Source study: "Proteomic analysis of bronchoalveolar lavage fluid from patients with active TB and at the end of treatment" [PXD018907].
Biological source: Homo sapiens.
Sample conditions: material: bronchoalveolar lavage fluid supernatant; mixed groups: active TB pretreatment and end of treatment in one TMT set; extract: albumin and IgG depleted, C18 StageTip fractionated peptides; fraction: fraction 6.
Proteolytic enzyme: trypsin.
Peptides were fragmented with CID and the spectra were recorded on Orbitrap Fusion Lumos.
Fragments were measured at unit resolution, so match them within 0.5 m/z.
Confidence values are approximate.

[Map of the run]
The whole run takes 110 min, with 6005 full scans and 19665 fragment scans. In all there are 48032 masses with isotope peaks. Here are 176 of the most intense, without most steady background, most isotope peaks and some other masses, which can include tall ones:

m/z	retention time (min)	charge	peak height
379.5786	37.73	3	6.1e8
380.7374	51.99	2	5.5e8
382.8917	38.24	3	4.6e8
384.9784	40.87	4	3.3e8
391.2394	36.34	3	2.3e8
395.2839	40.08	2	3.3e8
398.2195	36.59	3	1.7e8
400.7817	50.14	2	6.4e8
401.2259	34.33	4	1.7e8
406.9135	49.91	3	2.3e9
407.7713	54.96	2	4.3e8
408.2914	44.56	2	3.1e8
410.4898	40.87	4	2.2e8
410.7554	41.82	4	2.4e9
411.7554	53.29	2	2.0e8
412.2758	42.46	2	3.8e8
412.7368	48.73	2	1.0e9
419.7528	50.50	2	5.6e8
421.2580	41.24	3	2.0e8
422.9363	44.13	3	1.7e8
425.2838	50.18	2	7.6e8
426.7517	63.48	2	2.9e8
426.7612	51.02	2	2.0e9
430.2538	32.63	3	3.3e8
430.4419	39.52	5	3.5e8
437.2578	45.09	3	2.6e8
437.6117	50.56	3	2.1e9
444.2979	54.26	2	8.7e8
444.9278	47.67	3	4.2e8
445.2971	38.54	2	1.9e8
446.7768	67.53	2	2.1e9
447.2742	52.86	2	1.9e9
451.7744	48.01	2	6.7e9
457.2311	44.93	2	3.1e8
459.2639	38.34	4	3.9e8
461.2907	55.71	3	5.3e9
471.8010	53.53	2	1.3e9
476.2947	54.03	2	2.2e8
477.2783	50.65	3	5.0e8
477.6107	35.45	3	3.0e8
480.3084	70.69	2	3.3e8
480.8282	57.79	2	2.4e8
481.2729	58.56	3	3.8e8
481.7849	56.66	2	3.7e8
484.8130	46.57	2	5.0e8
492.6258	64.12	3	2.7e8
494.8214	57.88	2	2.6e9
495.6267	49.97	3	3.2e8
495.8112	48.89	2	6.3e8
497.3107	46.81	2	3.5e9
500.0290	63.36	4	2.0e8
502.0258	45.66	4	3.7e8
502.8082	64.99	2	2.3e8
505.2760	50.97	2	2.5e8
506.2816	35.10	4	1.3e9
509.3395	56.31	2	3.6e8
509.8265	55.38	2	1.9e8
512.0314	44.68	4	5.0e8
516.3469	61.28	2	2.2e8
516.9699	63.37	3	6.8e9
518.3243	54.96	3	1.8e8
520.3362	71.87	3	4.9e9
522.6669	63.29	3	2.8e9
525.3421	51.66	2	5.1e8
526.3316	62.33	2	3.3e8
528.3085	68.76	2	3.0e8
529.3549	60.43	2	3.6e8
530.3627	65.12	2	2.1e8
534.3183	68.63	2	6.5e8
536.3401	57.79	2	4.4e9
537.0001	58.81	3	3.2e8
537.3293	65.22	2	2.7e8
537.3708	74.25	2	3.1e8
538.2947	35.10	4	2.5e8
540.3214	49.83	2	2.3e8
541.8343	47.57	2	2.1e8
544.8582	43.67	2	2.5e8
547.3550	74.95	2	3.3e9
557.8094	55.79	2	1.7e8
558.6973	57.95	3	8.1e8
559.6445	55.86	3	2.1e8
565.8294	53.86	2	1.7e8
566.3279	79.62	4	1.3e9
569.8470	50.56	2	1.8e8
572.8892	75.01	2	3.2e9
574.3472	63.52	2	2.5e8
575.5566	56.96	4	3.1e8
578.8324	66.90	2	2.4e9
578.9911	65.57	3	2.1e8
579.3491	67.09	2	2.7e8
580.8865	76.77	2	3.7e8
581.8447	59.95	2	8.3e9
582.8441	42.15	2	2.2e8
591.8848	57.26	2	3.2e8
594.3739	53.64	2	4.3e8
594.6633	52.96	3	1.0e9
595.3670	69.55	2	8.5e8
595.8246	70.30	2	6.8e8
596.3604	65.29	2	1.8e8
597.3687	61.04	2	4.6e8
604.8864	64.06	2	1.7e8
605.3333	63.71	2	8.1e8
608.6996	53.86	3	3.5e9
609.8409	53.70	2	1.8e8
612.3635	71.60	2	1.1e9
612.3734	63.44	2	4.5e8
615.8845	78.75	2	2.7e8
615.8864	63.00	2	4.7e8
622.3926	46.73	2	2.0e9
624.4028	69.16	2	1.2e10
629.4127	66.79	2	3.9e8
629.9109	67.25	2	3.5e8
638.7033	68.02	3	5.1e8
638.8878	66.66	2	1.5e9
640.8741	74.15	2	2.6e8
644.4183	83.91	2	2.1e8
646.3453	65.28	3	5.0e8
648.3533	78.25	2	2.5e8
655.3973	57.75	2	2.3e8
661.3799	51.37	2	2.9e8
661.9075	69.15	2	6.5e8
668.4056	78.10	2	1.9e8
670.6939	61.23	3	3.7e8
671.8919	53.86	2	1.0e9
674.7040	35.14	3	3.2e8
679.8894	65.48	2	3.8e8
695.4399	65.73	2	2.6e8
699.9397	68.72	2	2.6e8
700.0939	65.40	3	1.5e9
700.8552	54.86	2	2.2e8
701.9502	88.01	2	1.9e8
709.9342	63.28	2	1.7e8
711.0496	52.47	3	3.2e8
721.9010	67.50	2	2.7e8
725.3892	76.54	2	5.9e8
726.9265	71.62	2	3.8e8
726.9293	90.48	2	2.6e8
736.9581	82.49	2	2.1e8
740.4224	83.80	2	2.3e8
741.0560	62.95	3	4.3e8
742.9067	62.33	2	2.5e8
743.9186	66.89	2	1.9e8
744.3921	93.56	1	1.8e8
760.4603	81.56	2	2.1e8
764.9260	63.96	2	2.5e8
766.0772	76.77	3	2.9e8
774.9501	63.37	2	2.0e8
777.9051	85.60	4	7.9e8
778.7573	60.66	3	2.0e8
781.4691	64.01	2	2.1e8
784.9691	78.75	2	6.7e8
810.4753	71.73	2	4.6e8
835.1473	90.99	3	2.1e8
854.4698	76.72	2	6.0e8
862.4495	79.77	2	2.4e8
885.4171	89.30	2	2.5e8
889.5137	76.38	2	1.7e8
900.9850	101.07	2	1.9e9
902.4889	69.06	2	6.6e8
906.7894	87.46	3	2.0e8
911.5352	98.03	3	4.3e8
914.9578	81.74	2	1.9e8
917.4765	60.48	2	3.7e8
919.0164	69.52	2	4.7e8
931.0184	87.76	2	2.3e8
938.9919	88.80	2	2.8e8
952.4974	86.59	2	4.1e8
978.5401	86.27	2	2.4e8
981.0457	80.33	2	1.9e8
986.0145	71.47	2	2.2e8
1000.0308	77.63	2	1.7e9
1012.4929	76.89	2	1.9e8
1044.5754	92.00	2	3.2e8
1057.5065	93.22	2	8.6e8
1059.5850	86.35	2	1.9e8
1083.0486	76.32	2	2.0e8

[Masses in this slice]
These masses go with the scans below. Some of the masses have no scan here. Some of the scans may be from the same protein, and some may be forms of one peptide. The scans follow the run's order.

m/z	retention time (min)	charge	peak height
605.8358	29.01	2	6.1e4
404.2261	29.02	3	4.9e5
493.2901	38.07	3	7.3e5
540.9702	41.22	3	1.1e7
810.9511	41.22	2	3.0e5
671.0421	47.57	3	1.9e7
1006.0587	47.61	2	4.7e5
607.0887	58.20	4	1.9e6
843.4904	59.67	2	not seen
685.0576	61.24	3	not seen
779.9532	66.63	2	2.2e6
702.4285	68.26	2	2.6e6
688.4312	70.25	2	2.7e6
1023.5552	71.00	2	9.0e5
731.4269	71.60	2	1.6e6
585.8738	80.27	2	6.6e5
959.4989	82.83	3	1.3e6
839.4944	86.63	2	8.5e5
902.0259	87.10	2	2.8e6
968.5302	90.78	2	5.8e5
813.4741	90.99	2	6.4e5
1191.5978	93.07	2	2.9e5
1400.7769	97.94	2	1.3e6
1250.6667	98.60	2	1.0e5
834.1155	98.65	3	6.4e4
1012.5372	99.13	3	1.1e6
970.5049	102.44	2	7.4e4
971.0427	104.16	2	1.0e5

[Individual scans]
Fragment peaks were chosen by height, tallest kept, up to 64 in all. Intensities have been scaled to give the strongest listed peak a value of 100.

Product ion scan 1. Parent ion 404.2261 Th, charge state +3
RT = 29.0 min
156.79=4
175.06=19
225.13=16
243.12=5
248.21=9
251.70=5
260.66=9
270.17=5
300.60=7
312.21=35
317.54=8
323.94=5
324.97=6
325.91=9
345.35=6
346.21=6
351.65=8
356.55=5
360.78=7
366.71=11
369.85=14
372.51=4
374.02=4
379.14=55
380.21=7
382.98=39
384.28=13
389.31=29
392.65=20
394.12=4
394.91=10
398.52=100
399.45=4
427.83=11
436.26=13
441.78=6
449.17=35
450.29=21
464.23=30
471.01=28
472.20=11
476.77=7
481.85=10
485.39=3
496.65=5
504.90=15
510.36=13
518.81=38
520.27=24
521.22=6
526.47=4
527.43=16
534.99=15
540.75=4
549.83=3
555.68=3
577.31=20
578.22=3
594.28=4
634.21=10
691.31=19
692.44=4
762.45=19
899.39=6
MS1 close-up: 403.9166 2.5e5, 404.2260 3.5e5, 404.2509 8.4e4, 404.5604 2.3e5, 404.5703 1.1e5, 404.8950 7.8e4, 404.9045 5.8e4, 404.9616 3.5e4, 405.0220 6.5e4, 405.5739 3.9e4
Interpretation: [+229.1629]-SFLNAHHR
Match confidence: very high
Source protein: Neuroendocrine secretory protein 55 (GNAS, O95467)
Peak annotations:
- y_1, 175.06
- y_3++, 225.13
- y_4++, 260.66
- y_2, 312.21
- y_5++, 317.54
- precursor-H2O+++, 398.52
- a_2, 436.26
- y_3, 449.17
- b_2, 464.23
- b_7++, 518.81
- y_4, 520.27
- y_4 isotope, 521.22
- b_3, 577.31
- b_3 isotope, 578.22
- y_5, 634.21
- b_4, 691.31
- b_4 isotope, 692.44
- b_5, 762.45
- b_6, 899.39

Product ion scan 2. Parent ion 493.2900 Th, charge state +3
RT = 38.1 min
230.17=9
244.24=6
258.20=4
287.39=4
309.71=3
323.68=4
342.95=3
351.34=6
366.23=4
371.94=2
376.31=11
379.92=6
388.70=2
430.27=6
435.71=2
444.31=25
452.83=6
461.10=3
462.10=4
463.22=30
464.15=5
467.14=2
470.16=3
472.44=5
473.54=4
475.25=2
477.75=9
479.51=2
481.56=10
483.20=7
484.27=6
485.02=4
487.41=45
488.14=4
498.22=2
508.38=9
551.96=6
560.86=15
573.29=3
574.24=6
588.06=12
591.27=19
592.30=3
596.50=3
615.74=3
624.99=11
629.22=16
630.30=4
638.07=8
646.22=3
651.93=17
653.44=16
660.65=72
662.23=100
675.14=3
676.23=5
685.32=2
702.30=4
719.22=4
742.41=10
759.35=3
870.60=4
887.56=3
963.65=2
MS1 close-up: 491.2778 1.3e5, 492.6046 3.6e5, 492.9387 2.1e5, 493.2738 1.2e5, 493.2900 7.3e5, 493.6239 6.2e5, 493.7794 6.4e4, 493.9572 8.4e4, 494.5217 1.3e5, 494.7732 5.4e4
Interpretation: [+229.1629]-REMLQQSK[+229.1629]
Match confidence: very high
Source protein: Heat shock protein HSP 90-alpha (HSP90AA1, P07900) (or a close relative)
Peak annotations:
- y_1, 376.31
- b_5++, 444.31
- y_2, 463.22
- y_2 isotope, 464.15
- b_6++, 508.38
- y_3-H2O, 573.29
- y_3, 591.27
- y_3 isotope, 592.30
- b_3-NH3, 629.22
- b_3-NH3 isotope, 630.30
- b_3, 646.22
- y_4, 719.22
- b_4, 759.35
- b_5, 887.56

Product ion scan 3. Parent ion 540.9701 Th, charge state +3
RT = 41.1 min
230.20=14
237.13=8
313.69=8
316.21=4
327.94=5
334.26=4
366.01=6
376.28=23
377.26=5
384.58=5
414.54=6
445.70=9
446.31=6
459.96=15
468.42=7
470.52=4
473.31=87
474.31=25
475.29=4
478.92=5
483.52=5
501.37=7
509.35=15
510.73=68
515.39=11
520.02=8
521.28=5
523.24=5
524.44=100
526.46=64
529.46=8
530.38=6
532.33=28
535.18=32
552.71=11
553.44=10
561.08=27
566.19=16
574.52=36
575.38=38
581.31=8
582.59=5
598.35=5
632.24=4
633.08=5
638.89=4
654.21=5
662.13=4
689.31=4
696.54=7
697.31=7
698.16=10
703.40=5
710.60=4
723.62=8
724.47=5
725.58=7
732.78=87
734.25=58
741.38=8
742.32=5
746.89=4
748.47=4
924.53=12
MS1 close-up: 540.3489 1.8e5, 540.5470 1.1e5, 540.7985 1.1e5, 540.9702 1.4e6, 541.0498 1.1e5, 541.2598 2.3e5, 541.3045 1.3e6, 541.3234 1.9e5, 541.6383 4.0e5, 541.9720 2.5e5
Interpretation: [+229.1629]-AGDTRSTETPK[+229.1629]
Match confidence: very high
Source protein: Eosinophil peroxidase (EPX, P11678)
Peak annotations:
- y_2++ or b_3++, 237.13
- y_1, 376.28
- y_1 isotope, 377.26
- y_6++, 446.31
- b_7++, 459.96
- y_2 or b_3, 473.31
- b_8-H2O++ or y_7-H2O++, 515.39
- y_7++ or b_8++, 524.44
- precursor-H2O+++, 535.18
- y_3, 574.52
- y_4, 703.40

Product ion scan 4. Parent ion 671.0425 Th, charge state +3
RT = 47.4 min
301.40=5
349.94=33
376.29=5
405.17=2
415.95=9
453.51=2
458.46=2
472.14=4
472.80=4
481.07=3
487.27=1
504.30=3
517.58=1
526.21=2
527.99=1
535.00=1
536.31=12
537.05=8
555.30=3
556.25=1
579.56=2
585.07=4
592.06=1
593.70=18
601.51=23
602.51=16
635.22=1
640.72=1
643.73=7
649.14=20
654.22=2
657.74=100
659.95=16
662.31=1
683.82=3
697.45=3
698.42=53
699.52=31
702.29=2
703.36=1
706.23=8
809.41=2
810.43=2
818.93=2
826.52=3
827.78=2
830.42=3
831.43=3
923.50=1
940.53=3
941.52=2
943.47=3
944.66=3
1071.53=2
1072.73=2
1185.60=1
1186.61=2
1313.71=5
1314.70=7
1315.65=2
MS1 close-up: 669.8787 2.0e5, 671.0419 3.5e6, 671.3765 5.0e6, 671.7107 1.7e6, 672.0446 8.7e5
Interpretation: [+229.1629]-STHFQLQNQPPQK[+229.1629]
Match confidence: very high
Source protein: Retinoic acid-induced protein 3 (GPRC5A, Q8NFJ5)
Peak annotations:
- y_3++, 301.40
- y_4++, 349.94
- y_1, 376.29
- b_5++, 415.95
- y_2, 504.30
- b_7++, 536.31
- b_3, 555.30
- b_3 isotope, 556.25
- b_8++, 593.70
- y_3, 601.51
- b_9-NH3++, 649.14
- b_9++, 657.74
- y_4, 698.42
- y_4 isotope, 699.52
- b_4, 702.29
- b_4 isotope, 703.36
- b_10++, 706.23
- y_5, 826.52
- b_5, 830.42
- y_6, 940.53
- b_6, 943.47
- b_7, 1071.53
- b_8, 1185.60
- b_9, 1313.71

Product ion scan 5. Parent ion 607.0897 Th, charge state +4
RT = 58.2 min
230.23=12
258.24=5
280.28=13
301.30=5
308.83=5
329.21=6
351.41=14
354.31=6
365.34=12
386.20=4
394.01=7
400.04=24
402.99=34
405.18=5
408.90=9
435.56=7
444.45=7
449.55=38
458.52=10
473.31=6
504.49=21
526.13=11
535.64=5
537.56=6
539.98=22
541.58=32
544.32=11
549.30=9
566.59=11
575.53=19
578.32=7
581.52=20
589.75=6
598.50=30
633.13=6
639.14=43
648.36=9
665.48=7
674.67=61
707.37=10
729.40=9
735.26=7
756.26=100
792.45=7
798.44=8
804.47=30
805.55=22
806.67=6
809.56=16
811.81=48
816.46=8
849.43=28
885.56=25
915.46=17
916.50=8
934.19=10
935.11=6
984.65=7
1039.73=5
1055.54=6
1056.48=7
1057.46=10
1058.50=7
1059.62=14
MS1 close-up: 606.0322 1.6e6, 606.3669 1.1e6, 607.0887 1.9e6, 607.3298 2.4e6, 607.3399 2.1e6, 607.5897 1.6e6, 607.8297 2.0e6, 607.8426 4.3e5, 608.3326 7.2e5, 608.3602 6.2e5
Interpretation: not identified

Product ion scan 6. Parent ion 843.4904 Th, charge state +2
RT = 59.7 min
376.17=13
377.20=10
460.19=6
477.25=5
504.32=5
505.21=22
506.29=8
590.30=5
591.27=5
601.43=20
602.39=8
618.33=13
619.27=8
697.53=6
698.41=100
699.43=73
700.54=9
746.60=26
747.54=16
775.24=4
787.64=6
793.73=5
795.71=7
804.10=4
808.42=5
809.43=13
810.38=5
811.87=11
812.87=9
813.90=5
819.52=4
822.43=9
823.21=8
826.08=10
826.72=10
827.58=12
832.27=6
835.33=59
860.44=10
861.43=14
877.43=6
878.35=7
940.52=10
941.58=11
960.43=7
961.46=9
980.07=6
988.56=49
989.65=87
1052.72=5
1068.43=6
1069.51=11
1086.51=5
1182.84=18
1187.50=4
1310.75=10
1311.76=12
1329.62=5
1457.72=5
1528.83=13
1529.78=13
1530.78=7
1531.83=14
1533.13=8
Against scan 4, this peptide measures about 325.14 Da lighter. Recurring here: that scan's y_1, y_2, y_3, y_4 and y_6. Moved by the same mass: that scan's b_5 to 505.21 (b_2 here), b_6 to 618.33 (b_3 here), b_7 to 746.60 (b_4 here), b_8 to 860.44 (b_5 here), b_9 to 988.56 (b_6 here).
Interpretation: [+229.1629]-FQLQNQPPQK[+229.1629]
Match confidence: very high
Source protein: Retinoic acid-induced protein 3 (GPRC5A, Q8NFJ5)
Peak annotations:
- y_1, 376.17
- a_2, 477.25
- y_2, 504.32
- b_2, 505.21
- b_2 isotope, 506.29
- a_3, 590.30
- y_3, 601.43
- y_3 isotope, 602.39
- b_3, 618.33
- y_4, 698.41
- b_4, 746.60
- y_5-H2O, 808.42
- y_5-NH3, 809.43
- y_5-NH3 isotope, 810.38
- precursor-NH3++, 835.33
- b_5, 860.44
- y_6, 940.52
- a_6, 960.43
- b_6, 988.56
- b_8, 1182.84
- b_9, 1310.75

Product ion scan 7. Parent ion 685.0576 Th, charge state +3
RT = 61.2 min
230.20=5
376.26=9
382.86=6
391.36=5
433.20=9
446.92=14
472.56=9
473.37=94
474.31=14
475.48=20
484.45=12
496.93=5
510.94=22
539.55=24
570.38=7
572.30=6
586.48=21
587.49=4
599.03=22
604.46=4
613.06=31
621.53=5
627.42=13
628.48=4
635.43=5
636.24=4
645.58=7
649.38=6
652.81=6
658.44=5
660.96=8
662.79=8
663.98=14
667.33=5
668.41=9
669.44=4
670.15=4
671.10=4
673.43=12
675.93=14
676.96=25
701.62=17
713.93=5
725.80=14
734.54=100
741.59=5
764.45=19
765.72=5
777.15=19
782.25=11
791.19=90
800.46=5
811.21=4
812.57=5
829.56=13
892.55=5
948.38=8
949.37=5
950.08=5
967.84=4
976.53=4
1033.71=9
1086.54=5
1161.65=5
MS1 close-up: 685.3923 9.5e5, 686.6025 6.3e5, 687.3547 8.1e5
Interpretation: [+229.1629]-LQGVHQGAGFQDIPK[+229.1629]
Match confidence: very high
Source protein: Translin (TSN, Q15631)
Peak annotations:
- y_1, 376.26
- b_5++, 382.86
- b_6++, 446.92
- y_2, 473.37
- y_2 isotope, 474.31
- b_7++, 475.48
- b_8++, 510.94
- b_9++, 539.55
- y_3, 586.48
- y_3 isotope, 587.49
- b_10++, 613.06
- b_4, 627.42
- b_4 isotope, 628.48
- y_10++, 645.58
- b_11++, 676.96
- y_4, 701.62
- y_11++, 713.93
- b_12++, 734.54
- b_5, 764.45
- b_13++, 791.19
- y_5-NH3, 812.57
- y_5, 829.56
- b_6, 892.55
- y_6, 976.53
- y_7, 1033.71
- y_9, 1161.65

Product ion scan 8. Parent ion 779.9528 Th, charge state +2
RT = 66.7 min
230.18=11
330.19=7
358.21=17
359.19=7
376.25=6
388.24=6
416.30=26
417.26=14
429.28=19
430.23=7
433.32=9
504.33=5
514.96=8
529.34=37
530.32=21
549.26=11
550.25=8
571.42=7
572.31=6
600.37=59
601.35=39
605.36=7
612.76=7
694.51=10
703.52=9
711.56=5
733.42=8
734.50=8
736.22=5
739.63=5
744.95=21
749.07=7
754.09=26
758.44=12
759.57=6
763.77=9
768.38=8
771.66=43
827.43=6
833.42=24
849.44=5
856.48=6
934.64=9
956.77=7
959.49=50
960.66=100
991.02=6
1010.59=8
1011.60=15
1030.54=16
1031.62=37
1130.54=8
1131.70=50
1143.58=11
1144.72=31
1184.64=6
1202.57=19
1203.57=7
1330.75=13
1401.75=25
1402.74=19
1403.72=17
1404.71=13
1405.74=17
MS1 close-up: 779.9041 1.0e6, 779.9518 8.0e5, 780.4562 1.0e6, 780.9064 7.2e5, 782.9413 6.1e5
Interpretation: [+229.1629]-WLAPEQTAGK[+229.1629]
Match confidence: very high
Source protein: Aminopeptidase B (RNPEP, Q9H4A4)
Peak annotations:
- y_1-H2O or y_5-H2O++, 358.21
- y_1, 376.25
- a_1, 388.24
- b_1 or y_2-NH3, 416.30
- y_2, 433.32
- y_3, 504.33
- b_2, 529.34
- b_3, 600.37
- y_4, 605.36
- y_5, 733.42
- y_7, 959.49
- y_8, 1030.54
- y_9, 1143.58

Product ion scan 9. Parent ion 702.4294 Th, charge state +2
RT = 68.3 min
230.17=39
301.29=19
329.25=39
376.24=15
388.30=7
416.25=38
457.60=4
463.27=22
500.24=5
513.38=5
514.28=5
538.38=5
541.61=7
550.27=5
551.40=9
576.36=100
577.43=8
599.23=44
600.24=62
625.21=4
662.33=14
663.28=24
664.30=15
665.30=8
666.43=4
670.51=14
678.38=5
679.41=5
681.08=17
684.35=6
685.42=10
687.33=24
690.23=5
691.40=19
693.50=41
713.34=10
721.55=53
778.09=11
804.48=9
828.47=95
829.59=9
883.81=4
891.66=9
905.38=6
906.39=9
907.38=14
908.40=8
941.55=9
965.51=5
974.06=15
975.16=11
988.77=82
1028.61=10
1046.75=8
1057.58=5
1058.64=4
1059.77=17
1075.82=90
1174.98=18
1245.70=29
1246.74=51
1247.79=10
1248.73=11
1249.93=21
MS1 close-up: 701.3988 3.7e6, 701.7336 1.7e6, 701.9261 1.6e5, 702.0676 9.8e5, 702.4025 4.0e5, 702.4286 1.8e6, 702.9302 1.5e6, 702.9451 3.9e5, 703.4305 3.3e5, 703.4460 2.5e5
Interpretation: [+229.1629]-VSPSLDLSK[+229.1629]
Match confidence: very high
Source protein: Filamin-A (FLNA, P21333)
Peak annotations:
- a_1, 301.29
- b_1, 329.25
- y_1, 376.24
- a_2, 388.30
- b_2, 416.25
- y_2, 463.27
- b_3, 513.38
- y_8++, 538.38
- y_3, 576.36
- y_3 isotope, 577.43
- b_4, 600.24
- a_5, 685.42
- y_4, 691.40
- precursor-H2O++, 693.50
- b_5, 713.34
- y_5, 804.48
- b_6, 828.47
- b_6 isotope, 829.59
- y_6, 891.66
- b_7, 941.55
- y_7, 988.77
- b_8, 1028.61
- y_8-H2O, 1057.58
- y_8, 1075.82

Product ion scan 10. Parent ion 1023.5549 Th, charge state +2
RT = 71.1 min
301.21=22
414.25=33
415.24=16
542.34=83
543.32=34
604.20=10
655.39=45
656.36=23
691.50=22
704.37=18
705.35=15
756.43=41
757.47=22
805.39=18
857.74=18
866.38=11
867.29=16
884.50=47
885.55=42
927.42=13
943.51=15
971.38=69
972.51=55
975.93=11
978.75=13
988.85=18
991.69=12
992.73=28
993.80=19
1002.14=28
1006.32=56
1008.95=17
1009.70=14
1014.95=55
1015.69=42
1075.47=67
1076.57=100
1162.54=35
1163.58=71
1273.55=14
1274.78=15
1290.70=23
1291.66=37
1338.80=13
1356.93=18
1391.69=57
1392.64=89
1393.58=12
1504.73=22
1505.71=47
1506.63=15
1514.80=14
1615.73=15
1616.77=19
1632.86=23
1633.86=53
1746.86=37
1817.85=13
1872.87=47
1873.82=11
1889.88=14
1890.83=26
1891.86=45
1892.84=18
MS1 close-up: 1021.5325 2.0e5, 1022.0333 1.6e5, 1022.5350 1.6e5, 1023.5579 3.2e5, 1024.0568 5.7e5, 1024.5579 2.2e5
Interpretation: [+229.1629]-AIQLTQSPSSLSASVGDR
Match confidence: very high
Source protein: Immunoglobulin kappa variable 1D-13 (IGKV1D-13, A0A0B4J2D9)
Peak annotations:
- b_1, 301.21
- b_2, 414.25
- b_3, 542.34
- b_3 isotope, 543.32
- y_6, 604.20
- b_4, 655.39
- b_4 isotope, 656.36
- y_7, 691.50
- b_5, 756.43
- b_5 isotope, 757.47
- b_6-H2O, 866.38
- b_6, 884.50
- a_7, 943.51
- precursor-H2O++, 1014.95
- y_11, 1075.47
- y_12, 1162.54
- y_13-NH3, 1273.55
- y_13, 1290.70
- b_11-NH3, 1338.80
- y_14, 1391.69
- y_15, 1504.73
- y_16-NH3, 1615.73
- y_16-NH3 isotope, 1616.77
- y_16, 1632.86

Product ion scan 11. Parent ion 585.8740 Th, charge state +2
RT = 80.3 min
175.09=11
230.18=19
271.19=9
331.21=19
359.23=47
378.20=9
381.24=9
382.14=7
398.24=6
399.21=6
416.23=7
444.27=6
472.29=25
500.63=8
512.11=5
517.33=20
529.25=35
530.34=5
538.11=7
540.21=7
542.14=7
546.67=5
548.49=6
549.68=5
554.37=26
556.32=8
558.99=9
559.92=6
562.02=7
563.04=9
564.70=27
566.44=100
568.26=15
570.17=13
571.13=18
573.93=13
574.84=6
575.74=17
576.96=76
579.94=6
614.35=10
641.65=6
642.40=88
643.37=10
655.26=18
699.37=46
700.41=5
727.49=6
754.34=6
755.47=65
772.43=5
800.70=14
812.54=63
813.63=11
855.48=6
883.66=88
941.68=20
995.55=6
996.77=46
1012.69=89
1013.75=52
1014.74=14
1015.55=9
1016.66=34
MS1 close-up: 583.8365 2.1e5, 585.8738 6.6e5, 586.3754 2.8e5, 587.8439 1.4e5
Interpretation: [+229.1629]-ELGLLQLR
Match confidence: very high
Source protein: Tetratricopeptide repeat protein 39B (TTC39B, Q5VTQ0)
Peak annotations:
- y_1, 175.09
- y_2-NH3, 271.19
- a_1, 331.21
- b_1, 359.23
- y_3-H2O, 398.24
- y_3-NH3, 399.21
- y_3, 416.23
- a_2, 444.27
- b_2, 472.29
- y_4 or b_3, 529.25
- precursor-H2O++, 576.96
- y_5, 642.40
- y_5 isotope, 643.37
- y_6, 699.37
- y_6 isotope, 700.41
- a_5, 727.49
- b_5, 755.47
- y_7, 812.54
- y_7 isotope, 813.63
- a_6, 855.48
- b_6, 883.66
- b_7, 996.77

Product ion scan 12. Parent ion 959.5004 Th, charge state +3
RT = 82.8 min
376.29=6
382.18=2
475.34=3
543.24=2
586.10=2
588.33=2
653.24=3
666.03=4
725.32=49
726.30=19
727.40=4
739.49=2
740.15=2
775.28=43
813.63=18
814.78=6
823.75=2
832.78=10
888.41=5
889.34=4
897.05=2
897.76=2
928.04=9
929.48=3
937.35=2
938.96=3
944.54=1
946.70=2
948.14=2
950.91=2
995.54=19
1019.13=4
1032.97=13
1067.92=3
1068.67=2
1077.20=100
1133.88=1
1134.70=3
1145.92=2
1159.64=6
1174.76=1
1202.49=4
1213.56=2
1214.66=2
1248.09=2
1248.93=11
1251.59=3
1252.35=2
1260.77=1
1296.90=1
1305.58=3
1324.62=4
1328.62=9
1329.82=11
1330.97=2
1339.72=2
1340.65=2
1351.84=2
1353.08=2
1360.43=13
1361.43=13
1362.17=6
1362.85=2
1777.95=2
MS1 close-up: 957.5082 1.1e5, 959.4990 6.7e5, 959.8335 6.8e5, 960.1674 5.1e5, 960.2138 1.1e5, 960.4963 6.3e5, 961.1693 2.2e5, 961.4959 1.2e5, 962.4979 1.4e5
Interpretation: [+229.1629]-NPM[+15.9949]DYPVEDAFC[+57.0215]K[+229.1629]PQLVK[+229.1629], carrying a sodium ion in place of a proton (+21.982 Da) at an undetermined site
Match confidence: moderate
Competing matches: [+229.1629]-NP[+15.9949]MDYPVEDAFC[+57.0215]K[+229.1629]PQLVK[+229.1629] with a sodium ion in place of a proton (+21.982 Da); the site is not settled (very low)
The site of the modification is ambiguous.
Source protein: Retinoic acid-induced protein 3 (GPRC5A, Q8NFJ5)
Peak annotations (first sequence):
- y_1, 376.29
- y_2, 475.34
- y_6++, 586.10
- y_7++, 666.03
- b_4, 725.32
- b_4 isotope, 726.30
- y_9++, 775.28
- y_5, 813.63
- y_5 isotope, 814.78
- y_10++, 832.78
- b_5, 888.41
- b_5 isotope, 889.34
- y_12++, 946.70
- y_13++, 995.54
- b_13++, 1032.97
- b_8, 1213.56
- b_9, 1328.62

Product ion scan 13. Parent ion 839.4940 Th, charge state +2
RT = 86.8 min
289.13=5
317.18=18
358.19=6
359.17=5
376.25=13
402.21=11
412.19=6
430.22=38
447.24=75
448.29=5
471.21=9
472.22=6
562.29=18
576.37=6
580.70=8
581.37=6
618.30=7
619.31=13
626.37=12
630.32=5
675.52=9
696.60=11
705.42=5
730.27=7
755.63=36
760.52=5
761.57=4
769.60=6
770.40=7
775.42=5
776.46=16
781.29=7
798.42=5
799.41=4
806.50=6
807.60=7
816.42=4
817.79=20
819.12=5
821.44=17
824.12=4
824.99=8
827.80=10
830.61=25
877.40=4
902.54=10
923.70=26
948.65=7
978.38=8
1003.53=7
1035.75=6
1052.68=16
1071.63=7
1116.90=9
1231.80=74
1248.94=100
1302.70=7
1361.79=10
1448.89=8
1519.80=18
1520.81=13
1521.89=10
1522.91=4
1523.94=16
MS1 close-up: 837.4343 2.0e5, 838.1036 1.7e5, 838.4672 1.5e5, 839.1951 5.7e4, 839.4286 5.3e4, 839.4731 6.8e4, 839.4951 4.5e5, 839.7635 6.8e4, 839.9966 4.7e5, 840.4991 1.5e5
Interpretation: [+229.1629]-SLPVEFTIDAK[+229.1629]
Match confidence: very high
Source protein: Filamin-A (FLNA, P21333)
Peak annotations:
- a_1, 289.13
- b_1, 317.18
- y_1-H2O, 358.19
- y_1, 376.25
- a_2, 402.21
- b_2-H2O, 412.19
- b_2, 430.22
- y_2, 447.24
- y_2 isotope, 448.29
- y_3, 562.29
- y_8++, 576.37
- b_4, 626.37
- y_4, 675.52
- b_5, 755.63
- y_5, 776.46
- precursor-H2O++, 830.61
- b_6, 902.54
- y_6, 923.70
- b_7, 1003.53
- y_7, 1052.68
- b_9, 1231.80
- y_9, 1248.94
- b_10, 1302.70
- y_10, 1361.79

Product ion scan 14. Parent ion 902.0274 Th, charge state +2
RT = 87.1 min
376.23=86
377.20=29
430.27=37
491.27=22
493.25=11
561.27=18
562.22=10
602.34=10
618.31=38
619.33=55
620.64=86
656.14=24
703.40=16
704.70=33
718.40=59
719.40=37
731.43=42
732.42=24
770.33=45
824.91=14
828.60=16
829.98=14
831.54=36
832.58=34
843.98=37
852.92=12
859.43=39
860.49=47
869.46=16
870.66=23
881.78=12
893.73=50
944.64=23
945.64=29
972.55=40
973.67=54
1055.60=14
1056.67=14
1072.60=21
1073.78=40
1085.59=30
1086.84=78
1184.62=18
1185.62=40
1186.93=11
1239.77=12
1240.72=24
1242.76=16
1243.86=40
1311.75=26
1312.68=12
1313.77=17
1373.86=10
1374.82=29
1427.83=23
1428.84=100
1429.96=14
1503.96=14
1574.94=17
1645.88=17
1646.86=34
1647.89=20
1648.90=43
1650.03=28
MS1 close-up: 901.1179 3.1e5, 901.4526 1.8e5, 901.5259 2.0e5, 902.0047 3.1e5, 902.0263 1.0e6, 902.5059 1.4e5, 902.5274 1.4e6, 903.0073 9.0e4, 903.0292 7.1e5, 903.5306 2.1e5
Interpretation: [+229.1629]-AEMGIQLIVQDK[+229.1629]
Match confidence: very high
Source protein: Lysosome-associated membrane glycoprotein 3 (LAMP3, Q9UQV4)
Peak annotations:
- y_1, 376.23
- y_1 isotope, 377.20
- b_2, 430.27
- y_2, 491.27
- b_3, 561.27
- y_3-NH3, 602.34
- b_4, 618.31
- y_3, 619.33
- a_5, 703.40
- y_4, 718.40
- b_5, 731.43
- b_5 isotope, 732.42
- y_5, 831.54
- b_6, 859.43
- y_6, 944.64
- b_7, 972.55
- y_7-NH3, 1055.60
- y_7, 1072.60
- b_8, 1085.59
- b_9, 1184.62
- y_8, 1185.62
- y_9, 1242.76
- y_10, 1373.86
- b_11, 1427.83

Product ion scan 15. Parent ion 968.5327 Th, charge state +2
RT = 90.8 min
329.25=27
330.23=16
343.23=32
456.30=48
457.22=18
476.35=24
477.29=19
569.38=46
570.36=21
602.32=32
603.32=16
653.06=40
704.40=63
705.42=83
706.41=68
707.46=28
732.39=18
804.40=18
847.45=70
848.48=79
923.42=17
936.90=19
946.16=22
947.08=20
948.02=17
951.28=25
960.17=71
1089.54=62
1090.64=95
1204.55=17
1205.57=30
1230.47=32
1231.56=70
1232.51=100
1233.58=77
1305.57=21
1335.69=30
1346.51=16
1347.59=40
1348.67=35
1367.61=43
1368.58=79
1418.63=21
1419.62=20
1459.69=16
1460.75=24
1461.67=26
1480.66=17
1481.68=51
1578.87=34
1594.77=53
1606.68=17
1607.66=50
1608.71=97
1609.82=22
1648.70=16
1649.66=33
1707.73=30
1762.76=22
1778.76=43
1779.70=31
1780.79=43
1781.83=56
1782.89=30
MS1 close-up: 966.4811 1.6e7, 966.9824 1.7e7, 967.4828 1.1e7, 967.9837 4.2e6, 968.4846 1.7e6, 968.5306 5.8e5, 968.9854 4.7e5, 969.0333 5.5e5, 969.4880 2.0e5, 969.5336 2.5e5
Interpretation: [+229.1629]-LLIYDASSLESGVPSR
Match confidence: high
Source protein: Immunoglobulin kappa variable 1D-13 (IGKV1D-13, A0A0B4J2D9)
Peak annotations:
- b_1, 343.23
- b_2, 456.30
- b_2 isotope, 457.22
- b_3, 569.38
- b_3 isotope, 570.36
- y_6, 602.32
- y_6 isotope, 603.32
- b_4, 732.39
- b_5, 847.45
- y_11, 1089.54
- y_12, 1204.55
- b_9, 1205.57
- y_13, 1367.61
- b_12-H2O, 1460.75
- y_14, 1480.66

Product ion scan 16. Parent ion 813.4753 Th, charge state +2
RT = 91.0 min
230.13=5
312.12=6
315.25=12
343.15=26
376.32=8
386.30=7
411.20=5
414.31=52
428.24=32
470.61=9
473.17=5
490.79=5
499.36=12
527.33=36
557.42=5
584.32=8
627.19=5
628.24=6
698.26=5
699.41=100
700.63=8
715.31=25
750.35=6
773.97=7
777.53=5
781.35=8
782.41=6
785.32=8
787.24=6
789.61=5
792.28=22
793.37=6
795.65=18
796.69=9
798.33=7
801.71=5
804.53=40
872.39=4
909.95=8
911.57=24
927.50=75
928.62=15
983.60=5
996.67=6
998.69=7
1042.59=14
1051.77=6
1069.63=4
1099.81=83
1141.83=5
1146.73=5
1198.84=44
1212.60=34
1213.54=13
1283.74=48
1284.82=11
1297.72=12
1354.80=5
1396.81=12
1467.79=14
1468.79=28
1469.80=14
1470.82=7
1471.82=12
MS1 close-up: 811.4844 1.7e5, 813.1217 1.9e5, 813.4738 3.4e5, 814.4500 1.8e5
Interpretation: [+229.1629]-LAIGDLVSAEVGPR
Match confidence: very high
Source protein: Aminopeptidase B (RNPEP, Q9H4A4)
Peak annotations:
- y_3-NH3, 312.12
- a_1, 315.25
- b_1, 343.15
- a_2, 386.30
- y_4-NH3, 411.20
- b_2, 414.31
- y_4, 428.24
- a_3, 499.36
- b_3, 527.33
- y_5, 557.42
- b_4, 584.32
- y_6, 628.24
- y_7-NH3, 698.26
- b_5, 699.41
- y_7, 715.31
- precursor-H2O++, 804.53
- b_7, 911.57
- y_9, 927.50
- y_9 isotope, 928.62
- b_8, 998.69
- y_10, 1042.59
- b_9-H2O, 1051.77
- b_9, 1069.63
- b_10, 1198.84
- y_12, 1212.60
- y_12 isotope, 1213.54
- y_13, 1283.74
- y_13 isotope, 1284.82
- b_11, 1297.72
- b_12, 1354.80

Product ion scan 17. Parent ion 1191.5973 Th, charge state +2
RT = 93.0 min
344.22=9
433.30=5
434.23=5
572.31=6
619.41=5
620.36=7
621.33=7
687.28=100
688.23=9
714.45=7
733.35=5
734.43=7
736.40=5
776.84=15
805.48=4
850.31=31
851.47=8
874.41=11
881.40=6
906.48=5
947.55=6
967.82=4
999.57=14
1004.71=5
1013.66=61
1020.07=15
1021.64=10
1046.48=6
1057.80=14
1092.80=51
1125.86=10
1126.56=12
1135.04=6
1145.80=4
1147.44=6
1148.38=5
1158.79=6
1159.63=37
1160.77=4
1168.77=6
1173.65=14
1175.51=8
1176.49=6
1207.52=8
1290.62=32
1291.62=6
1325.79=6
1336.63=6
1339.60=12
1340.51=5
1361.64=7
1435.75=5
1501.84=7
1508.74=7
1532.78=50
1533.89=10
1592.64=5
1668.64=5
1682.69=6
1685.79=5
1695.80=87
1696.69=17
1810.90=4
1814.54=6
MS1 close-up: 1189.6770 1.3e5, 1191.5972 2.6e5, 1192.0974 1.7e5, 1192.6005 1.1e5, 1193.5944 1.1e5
Interpretation: [+229.1629]-NPMDYPVEDAFC[+57.0215]K[+229.1629]PQL
Match confidence: very high
Source protein: Retinoic acid-induced protein 3 (GPRC5A, Q8NFJ5)
Peak annotations:
- b_1, 344.22
- b_3, 572.31
- b_4, 687.28
- b_4 isotope, 688.23
- y_4, 714.45
- b_5, 850.31
- b_5 isotope, 851.47
- y_5, 874.41
- b_6, 947.55
- b_13++, 1013.66
- y_15++, 1020.07
- y_6, 1021.64
- b_7, 1046.48
- y_7, 1092.80
- b_15++, 1125.86
- a_8, 1147.44
- b_8, 1175.51
- b_8 isotope, 1176.49
- y_8, 1207.52
- b_9, 1290.62
- b_9 isotope, 1291.62
- y_9, 1336.63
- b_10, 1361.64
- y_10, 1435.75
- b_11, 1508.74
- y_11, 1532.78
- y_11 isotope, 1533.89
- b_12, 1668.64
- y_12, 1695.80
- y_12 isotope, 1696.69
- y_13, 1810.90

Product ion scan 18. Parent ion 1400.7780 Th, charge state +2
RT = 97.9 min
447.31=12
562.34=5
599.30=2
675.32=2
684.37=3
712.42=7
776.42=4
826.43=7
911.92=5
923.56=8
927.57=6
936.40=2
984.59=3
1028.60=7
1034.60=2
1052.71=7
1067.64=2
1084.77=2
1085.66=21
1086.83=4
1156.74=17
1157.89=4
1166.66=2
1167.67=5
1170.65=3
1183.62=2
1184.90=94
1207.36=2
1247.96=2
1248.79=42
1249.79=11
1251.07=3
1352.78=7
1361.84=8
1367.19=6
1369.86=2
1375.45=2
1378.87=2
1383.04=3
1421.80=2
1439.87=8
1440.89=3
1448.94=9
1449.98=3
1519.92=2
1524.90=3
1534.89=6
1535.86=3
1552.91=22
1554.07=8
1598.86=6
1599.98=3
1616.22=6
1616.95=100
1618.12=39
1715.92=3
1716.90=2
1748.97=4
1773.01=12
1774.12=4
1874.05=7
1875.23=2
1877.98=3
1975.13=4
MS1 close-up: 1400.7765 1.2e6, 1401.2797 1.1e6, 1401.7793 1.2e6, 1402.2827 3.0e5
Relative to scan 13, the neutral mass is about 1122.57 Da heavier. Shared peaks include scan 13's y_2, y_3, y_4, y_5, y_6, y_7, y_9 and y_10. Shifted by that mass: scan 13's b_1 to 1439.87 (b_14 here), b_2 to 1552.91 (b_15 here), b_4 to 1748.97 (b_17 here), b_5 to 1877.98 (b_18 here).
Interpretation: [+229.1629]-ASGPGLNTTGVPASLPVEFTIDAK[+229.1629]
Match confidence: very high
Source protein: Filamin-A (FLNA, P21333)
Peak annotations:
- y_2, 447.31
- y_3, 562.34
- b_5, 599.30
- y_4, 675.32
- b_6, 712.42
- y_5, 776.42
- b_7, 826.43
- y_6, 923.56
- b_8, 927.57
- b_9, 1028.60
- y_7-H2O, 1034.60
- y_7, 1052.71
- b_10-H2O, 1067.64
- b_10, 1085.66
- b_10 isotope, 1086.83
- a_11, 1156.74
- b_11-H2O, 1166.66
- b_11-NH3, 1167.67
- b_11, 1184.90
- y_9, 1248.79
- y_9 isotope, 1249.79
- b_13, 1352.78
- y_10, 1361.84
- b_14-H2O, 1421.80
- b_14, 1439.87
- b_14 isotope, 1440.89
- y_11, 1448.94
- y_11 isotope, 1449.98
- y_12, 1519.92
- a_15, 1524.90
- b_15-H2O, 1534.89
- b_15, 1552.91
- b_15 isotope, 1554.07
- y_13-H2O, 1598.86
- y_13, 1616.95
- y_13 isotope, 1618.12
- y_14, 1715.92
- y_14 isotope, 1716.90
- b_17, 1748.97
- y_15, 1773.01
- y_15 isotope, 1774.12
- y_16, 1874.05
- y_16 isotope, 1875.23
- b_18, 1877.98
- y_17, 1975.13

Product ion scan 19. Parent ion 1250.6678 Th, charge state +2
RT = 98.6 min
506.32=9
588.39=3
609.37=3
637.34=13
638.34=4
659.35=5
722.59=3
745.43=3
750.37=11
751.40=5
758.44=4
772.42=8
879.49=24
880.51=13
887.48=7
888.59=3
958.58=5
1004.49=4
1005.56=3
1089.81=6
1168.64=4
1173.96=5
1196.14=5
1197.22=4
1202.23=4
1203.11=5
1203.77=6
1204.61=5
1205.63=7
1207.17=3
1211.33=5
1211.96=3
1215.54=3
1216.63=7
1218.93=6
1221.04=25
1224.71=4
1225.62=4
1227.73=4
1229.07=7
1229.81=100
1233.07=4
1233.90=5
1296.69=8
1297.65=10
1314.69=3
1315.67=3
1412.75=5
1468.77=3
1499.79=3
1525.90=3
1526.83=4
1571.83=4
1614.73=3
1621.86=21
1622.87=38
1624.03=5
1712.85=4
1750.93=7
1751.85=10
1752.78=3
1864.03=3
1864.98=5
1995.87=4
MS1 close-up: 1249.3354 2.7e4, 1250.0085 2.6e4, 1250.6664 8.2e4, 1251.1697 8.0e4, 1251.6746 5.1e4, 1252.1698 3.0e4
Interpretation: [+229.1629]-IYMIEPIDEYC[+57.0215]VQQLK[+229.1629]
Match confidence: very high
Source protein: Heat shock protein HSP 90-alpha (HSP90AA1, P07900)
Peak annotations:
- b_2, 506.32
- a_3, 609.37
- b_3, 637.34
- b_3 isotope, 638.34
- a_4, 722.59
- y_4, 745.43
- b_4, 750.37
- b_4 isotope, 751.40
- b_5, 879.49
- b_5 isotope, 880.51
- b_6-H2O, 958.58
- y_6, 1004.49
- b_8, 1204.61
- y_8, 1296.69
- a_10, 1468.77
- y_11, 1621.86
- y_12, 1750.93
- y_13, 1864.03
- y_13 isotope, 1864.98

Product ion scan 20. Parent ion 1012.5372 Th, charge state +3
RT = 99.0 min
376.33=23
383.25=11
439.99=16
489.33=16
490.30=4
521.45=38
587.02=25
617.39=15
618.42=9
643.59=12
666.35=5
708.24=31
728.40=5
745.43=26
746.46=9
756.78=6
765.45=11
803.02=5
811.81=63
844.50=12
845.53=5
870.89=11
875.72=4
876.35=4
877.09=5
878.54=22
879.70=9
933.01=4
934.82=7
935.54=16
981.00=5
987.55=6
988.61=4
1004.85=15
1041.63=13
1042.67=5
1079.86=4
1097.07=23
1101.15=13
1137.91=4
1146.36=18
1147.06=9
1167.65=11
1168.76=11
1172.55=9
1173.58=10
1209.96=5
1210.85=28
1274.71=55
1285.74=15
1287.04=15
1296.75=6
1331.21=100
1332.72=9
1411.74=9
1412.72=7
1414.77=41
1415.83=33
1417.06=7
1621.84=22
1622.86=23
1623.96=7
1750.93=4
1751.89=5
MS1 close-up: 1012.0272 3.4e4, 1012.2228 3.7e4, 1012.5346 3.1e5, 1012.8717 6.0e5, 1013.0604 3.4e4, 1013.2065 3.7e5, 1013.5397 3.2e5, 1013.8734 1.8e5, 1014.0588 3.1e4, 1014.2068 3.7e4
Against scan 19, this peptide measures about 535.27 Da heavier. The peaks in common include scan 19's y_4, y_8, y_11 and y_12. Shifted by that mass: scan 19's b_2 to 1041.63 (b_7 here), b_3 to 1172.55 (b_8 here), b_4 to 1285.74 (b_9 here), b_5 to 1414.77 (b_10 here).
Interpretation: [+229.1629]-HGLEVIYMIEPIDEYC[+57.0215]VQQLK[+229.1629]
Match confidence: very high
Source protein: Heat shock protein HSP 90-alpha (HSP90AA1, P07900)
Peak annotations:
- y_1, 376.33
- b_5++, 383.25
- b_6++, 439.99
- y_2, 489.33
- y_2 isotope, 490.30
- b_7++, 521.45
- b_8++, 587.02
- y_3, 617.39
- b_9++, 643.59
- b_4, 666.35
- b_10++, 708.24
- y_4-NH3, 728.40
- y_4, 745.43
- y_4 isotope, 746.46
- b_5, 765.45
- y_11++, 811.81
- y_5, 844.50
- y_5 isotope, 845.53
- b_13++, 870.89
- b_6, 878.54
- b_6 isotope, 879.70
- y_6-NH3, 987.55
- y_6-NH3 isotope, 988.61
- b_7, 1041.63
- b_7 isotope, 1042.67
- y_15++, 1079.86
- b_17++, 1146.36
- y_7, 1167.65
- b_8, 1172.55
- b_9, 1285.74
- y_8, 1296.75
- y_9, 1411.74
- y_9 isotope, 1412.72
- b_10, 1414.77
- b_10 isotope, 1415.83
- y_11, 1621.84
- y_11 isotope, 1622.86
- y_12, 1750.93
- y_12 isotope, 1751.89

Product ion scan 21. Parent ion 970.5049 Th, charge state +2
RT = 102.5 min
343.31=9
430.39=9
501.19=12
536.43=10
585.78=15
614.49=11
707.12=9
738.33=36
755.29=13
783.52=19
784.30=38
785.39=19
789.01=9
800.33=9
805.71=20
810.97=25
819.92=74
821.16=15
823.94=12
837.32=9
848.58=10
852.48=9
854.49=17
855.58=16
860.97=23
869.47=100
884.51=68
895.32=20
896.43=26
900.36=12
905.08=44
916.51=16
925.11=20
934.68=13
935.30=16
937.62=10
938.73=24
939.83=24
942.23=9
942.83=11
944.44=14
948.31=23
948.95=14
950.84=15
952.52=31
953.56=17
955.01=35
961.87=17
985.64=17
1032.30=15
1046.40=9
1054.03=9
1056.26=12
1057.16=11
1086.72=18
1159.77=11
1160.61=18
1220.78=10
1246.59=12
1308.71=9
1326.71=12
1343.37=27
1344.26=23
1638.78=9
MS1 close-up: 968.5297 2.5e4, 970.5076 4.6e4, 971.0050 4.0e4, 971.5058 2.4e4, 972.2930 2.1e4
Interpretation: [+229.1629]-LSALGNVTTC[+57.0215]NDYVAL
Match confidence: very high
Source protein: Eukaryotic translation initiation factor 6 (EIF6, P56537)
Peak annotations:
- b_1, 343.31
- b_2, 430.39
- b_3, 501.19
- b_4, 614.49
- y_7-NH3, 837.32
- y_7, 854.49
- b_7, 884.51
- y_8, 955.01
- b_8, 985.64
- y_9, 1056.26
- b_9, 1086.72
- b_10, 1246.59
- y_12, 1326.71
- b_13, 1638.78

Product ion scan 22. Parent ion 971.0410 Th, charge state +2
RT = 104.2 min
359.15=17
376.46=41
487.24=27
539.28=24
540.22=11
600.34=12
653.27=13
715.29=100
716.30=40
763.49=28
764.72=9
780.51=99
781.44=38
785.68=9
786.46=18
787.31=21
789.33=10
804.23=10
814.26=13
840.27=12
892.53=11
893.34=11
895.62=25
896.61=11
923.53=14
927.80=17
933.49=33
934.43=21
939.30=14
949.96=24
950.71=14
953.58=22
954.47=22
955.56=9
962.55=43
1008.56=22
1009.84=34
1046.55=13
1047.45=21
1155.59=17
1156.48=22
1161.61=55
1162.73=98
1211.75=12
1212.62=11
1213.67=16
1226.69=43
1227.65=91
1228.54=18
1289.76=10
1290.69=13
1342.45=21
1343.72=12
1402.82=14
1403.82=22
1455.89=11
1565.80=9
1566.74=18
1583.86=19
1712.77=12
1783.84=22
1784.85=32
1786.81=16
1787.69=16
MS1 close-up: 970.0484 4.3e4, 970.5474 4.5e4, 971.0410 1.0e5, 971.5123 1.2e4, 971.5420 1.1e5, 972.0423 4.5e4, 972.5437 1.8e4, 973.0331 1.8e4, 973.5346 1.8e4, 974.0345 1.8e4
Interpretation: [+229.1629]-EQLDAFIDQLYK[+229.1629]
Match confidence: very high
Source protein: Protein-lysine N-trimethyltransferase SMYD5 (SMYD5, Q6GMV2)
Peak annotations:
- b_1, 359.15
- y_1, 376.46
- b_2, 487.24
- y_2, 539.28
- y_2 isotope, 540.22
- b_3, 600.34
- b_4, 715.29
- b_4 isotope, 716.30
- y_4-NH3, 763.49
- y_4, 780.51
- y_4 isotope, 781.44
- b_5, 786.46
- y_5, 895.62
- y_5 isotope, 896.61
- b_6, 933.49
- b_6 isotope, 934.43
- y_6, 1008.56
- b_7, 1046.55
- y_7, 1155.59
- b_8, 1161.61
- y_8, 1226.69
- b_9, 1289.76
- b_10, 1402.82
- b_11, 1565.80

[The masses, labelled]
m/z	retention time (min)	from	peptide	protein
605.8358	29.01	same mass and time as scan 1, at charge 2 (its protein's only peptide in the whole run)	[+229.1629]-SFLNAHHR	GNAS (rests on one peptide)
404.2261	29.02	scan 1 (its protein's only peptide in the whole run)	[+229.1629]-SFLNAHHR	GNAS (rests on one peptide)
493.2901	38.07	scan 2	[+229.1629]-REMLQQSK[+229.1629]	HSP90AA1 (or a close relative)
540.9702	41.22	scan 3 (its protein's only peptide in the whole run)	[+229.1629]-AGDTRSTETPK[+229.1629]	EPX (rests on one peptide)
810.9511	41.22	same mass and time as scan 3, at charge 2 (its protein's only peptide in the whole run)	[+229.1629]-AGDTRSTETPK[+229.1629]	EPX (rests on one peptide)
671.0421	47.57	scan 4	[+229.1629]-STHFQLQNQPPQK[+229.1629]	GPRC5A
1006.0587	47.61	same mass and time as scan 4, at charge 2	[+229.1629]-STHFQLQNQPPQK[+229.1629]	GPRC5A
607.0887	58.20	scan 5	not assigned	-
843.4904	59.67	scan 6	[+229.1629]-FQLQNQPPQK[+229.1629]	GPRC5A
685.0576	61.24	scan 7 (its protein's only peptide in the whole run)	[+229.1629]-LQGVHQGAGFQDIPK[+229.1629]	TSN (rests on one peptide)
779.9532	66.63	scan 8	[+229.1629]-WLAPEQTAGK[+229.1629]	RNPEP
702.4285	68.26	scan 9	[+229.1629]-VSPSLDLSK[+229.1629]	FLNA
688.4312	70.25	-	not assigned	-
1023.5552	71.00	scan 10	[+229.1629]-AIQLTQSPSSLSASVGDR	IGKV1D-13
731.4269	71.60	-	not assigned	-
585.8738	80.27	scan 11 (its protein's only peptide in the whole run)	[+229.1629]-ELGLLQLR	TTC39B (rests on one peptide)
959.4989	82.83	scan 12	[+229.1629]-NPM[+15.9949]DYPVEDAFC[+57.0215]K[+229.1629]PQLVK[+229.1629] and a sodium ion in place of a proton (+21.982 Da), position not fixed by the fragments (site uncertain)	GPRC5A
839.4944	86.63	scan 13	[+229.1629]-SLPVEFTIDAK[+229.1629]	FLNA
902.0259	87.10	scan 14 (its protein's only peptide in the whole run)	[+229.1629]-AEMGIQLIVQDK[+229.1629]	LAMP3 (rests on one peptide)
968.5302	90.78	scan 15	[+229.1629]-LLIYDASSLESGVPSR	IGKV1D-13
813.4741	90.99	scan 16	[+229.1629]-LAIGDLVSAEVGPR	RNPEP
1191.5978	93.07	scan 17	[+229.1629]-NPMDYPVEDAFC[+57.0215]K[+229.1629]PQL	GPRC5A
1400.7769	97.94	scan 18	[+229.1629]-ASGPGLNTTGVPASLPVEFTIDAK[+229.1629]	FLNA
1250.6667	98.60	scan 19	[+229.1629]-IYMIEPIDEYC[+57.0215]VQQLK[+229.1629]	HSP90AA1
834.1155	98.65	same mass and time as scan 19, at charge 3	[+229.1629]-IYMIEPIDEYC[+57.0215]VQQLK[+229.1629]	HSP90AA1
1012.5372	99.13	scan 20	[+229.1629]-HGLEVIYMIEPIDEYC[+57.0215]VQQLK[+229.1629]	HSP90AA1
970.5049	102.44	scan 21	[+229.1629]-LSALGNVTTC[+57.0215]NDYVAL	EIF6
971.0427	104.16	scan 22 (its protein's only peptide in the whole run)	[+229.1629]-EQLDAFIDQLYK[+229.1629]	SMYD5 (rests on one peptide)

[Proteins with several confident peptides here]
- Scans 2, 19 and 20: 3 peptides of Heat shock protein HSP 90-alpha (HSP90AA1, P07900). These scans cover residues 400-407 and 514-534 of its 732 residues. 1 of the peptides could also come from a close relative.
- Scans 4, 6, 12 and 17: 4 peptides of Retinoic acid-induced protein 3 (GPRC5A, Q8NFJ5). These scans cover residues 273-290 and 321-333 of its 357 residues.
- Scans 8 and 16: 2 peptides of Aminopeptidase B (RNPEP, Q9H4A4). These scans cover residues 152-161 and 233-246 of its 650 residues.
- Scans 9, 13 and 18: 3 peptides of Filamin-A (FLNA, P21333). These scans cover residues 965-973 and 1550-1573 of its 2647 residues.
- Scans 10 and 15: 2 peptides of Immunoglobulin kappa variable 1D-13 (IGKV1D-13, A0A0B4J2D9). These scans cover residues 23-40 and 68-83 of its 117 residues.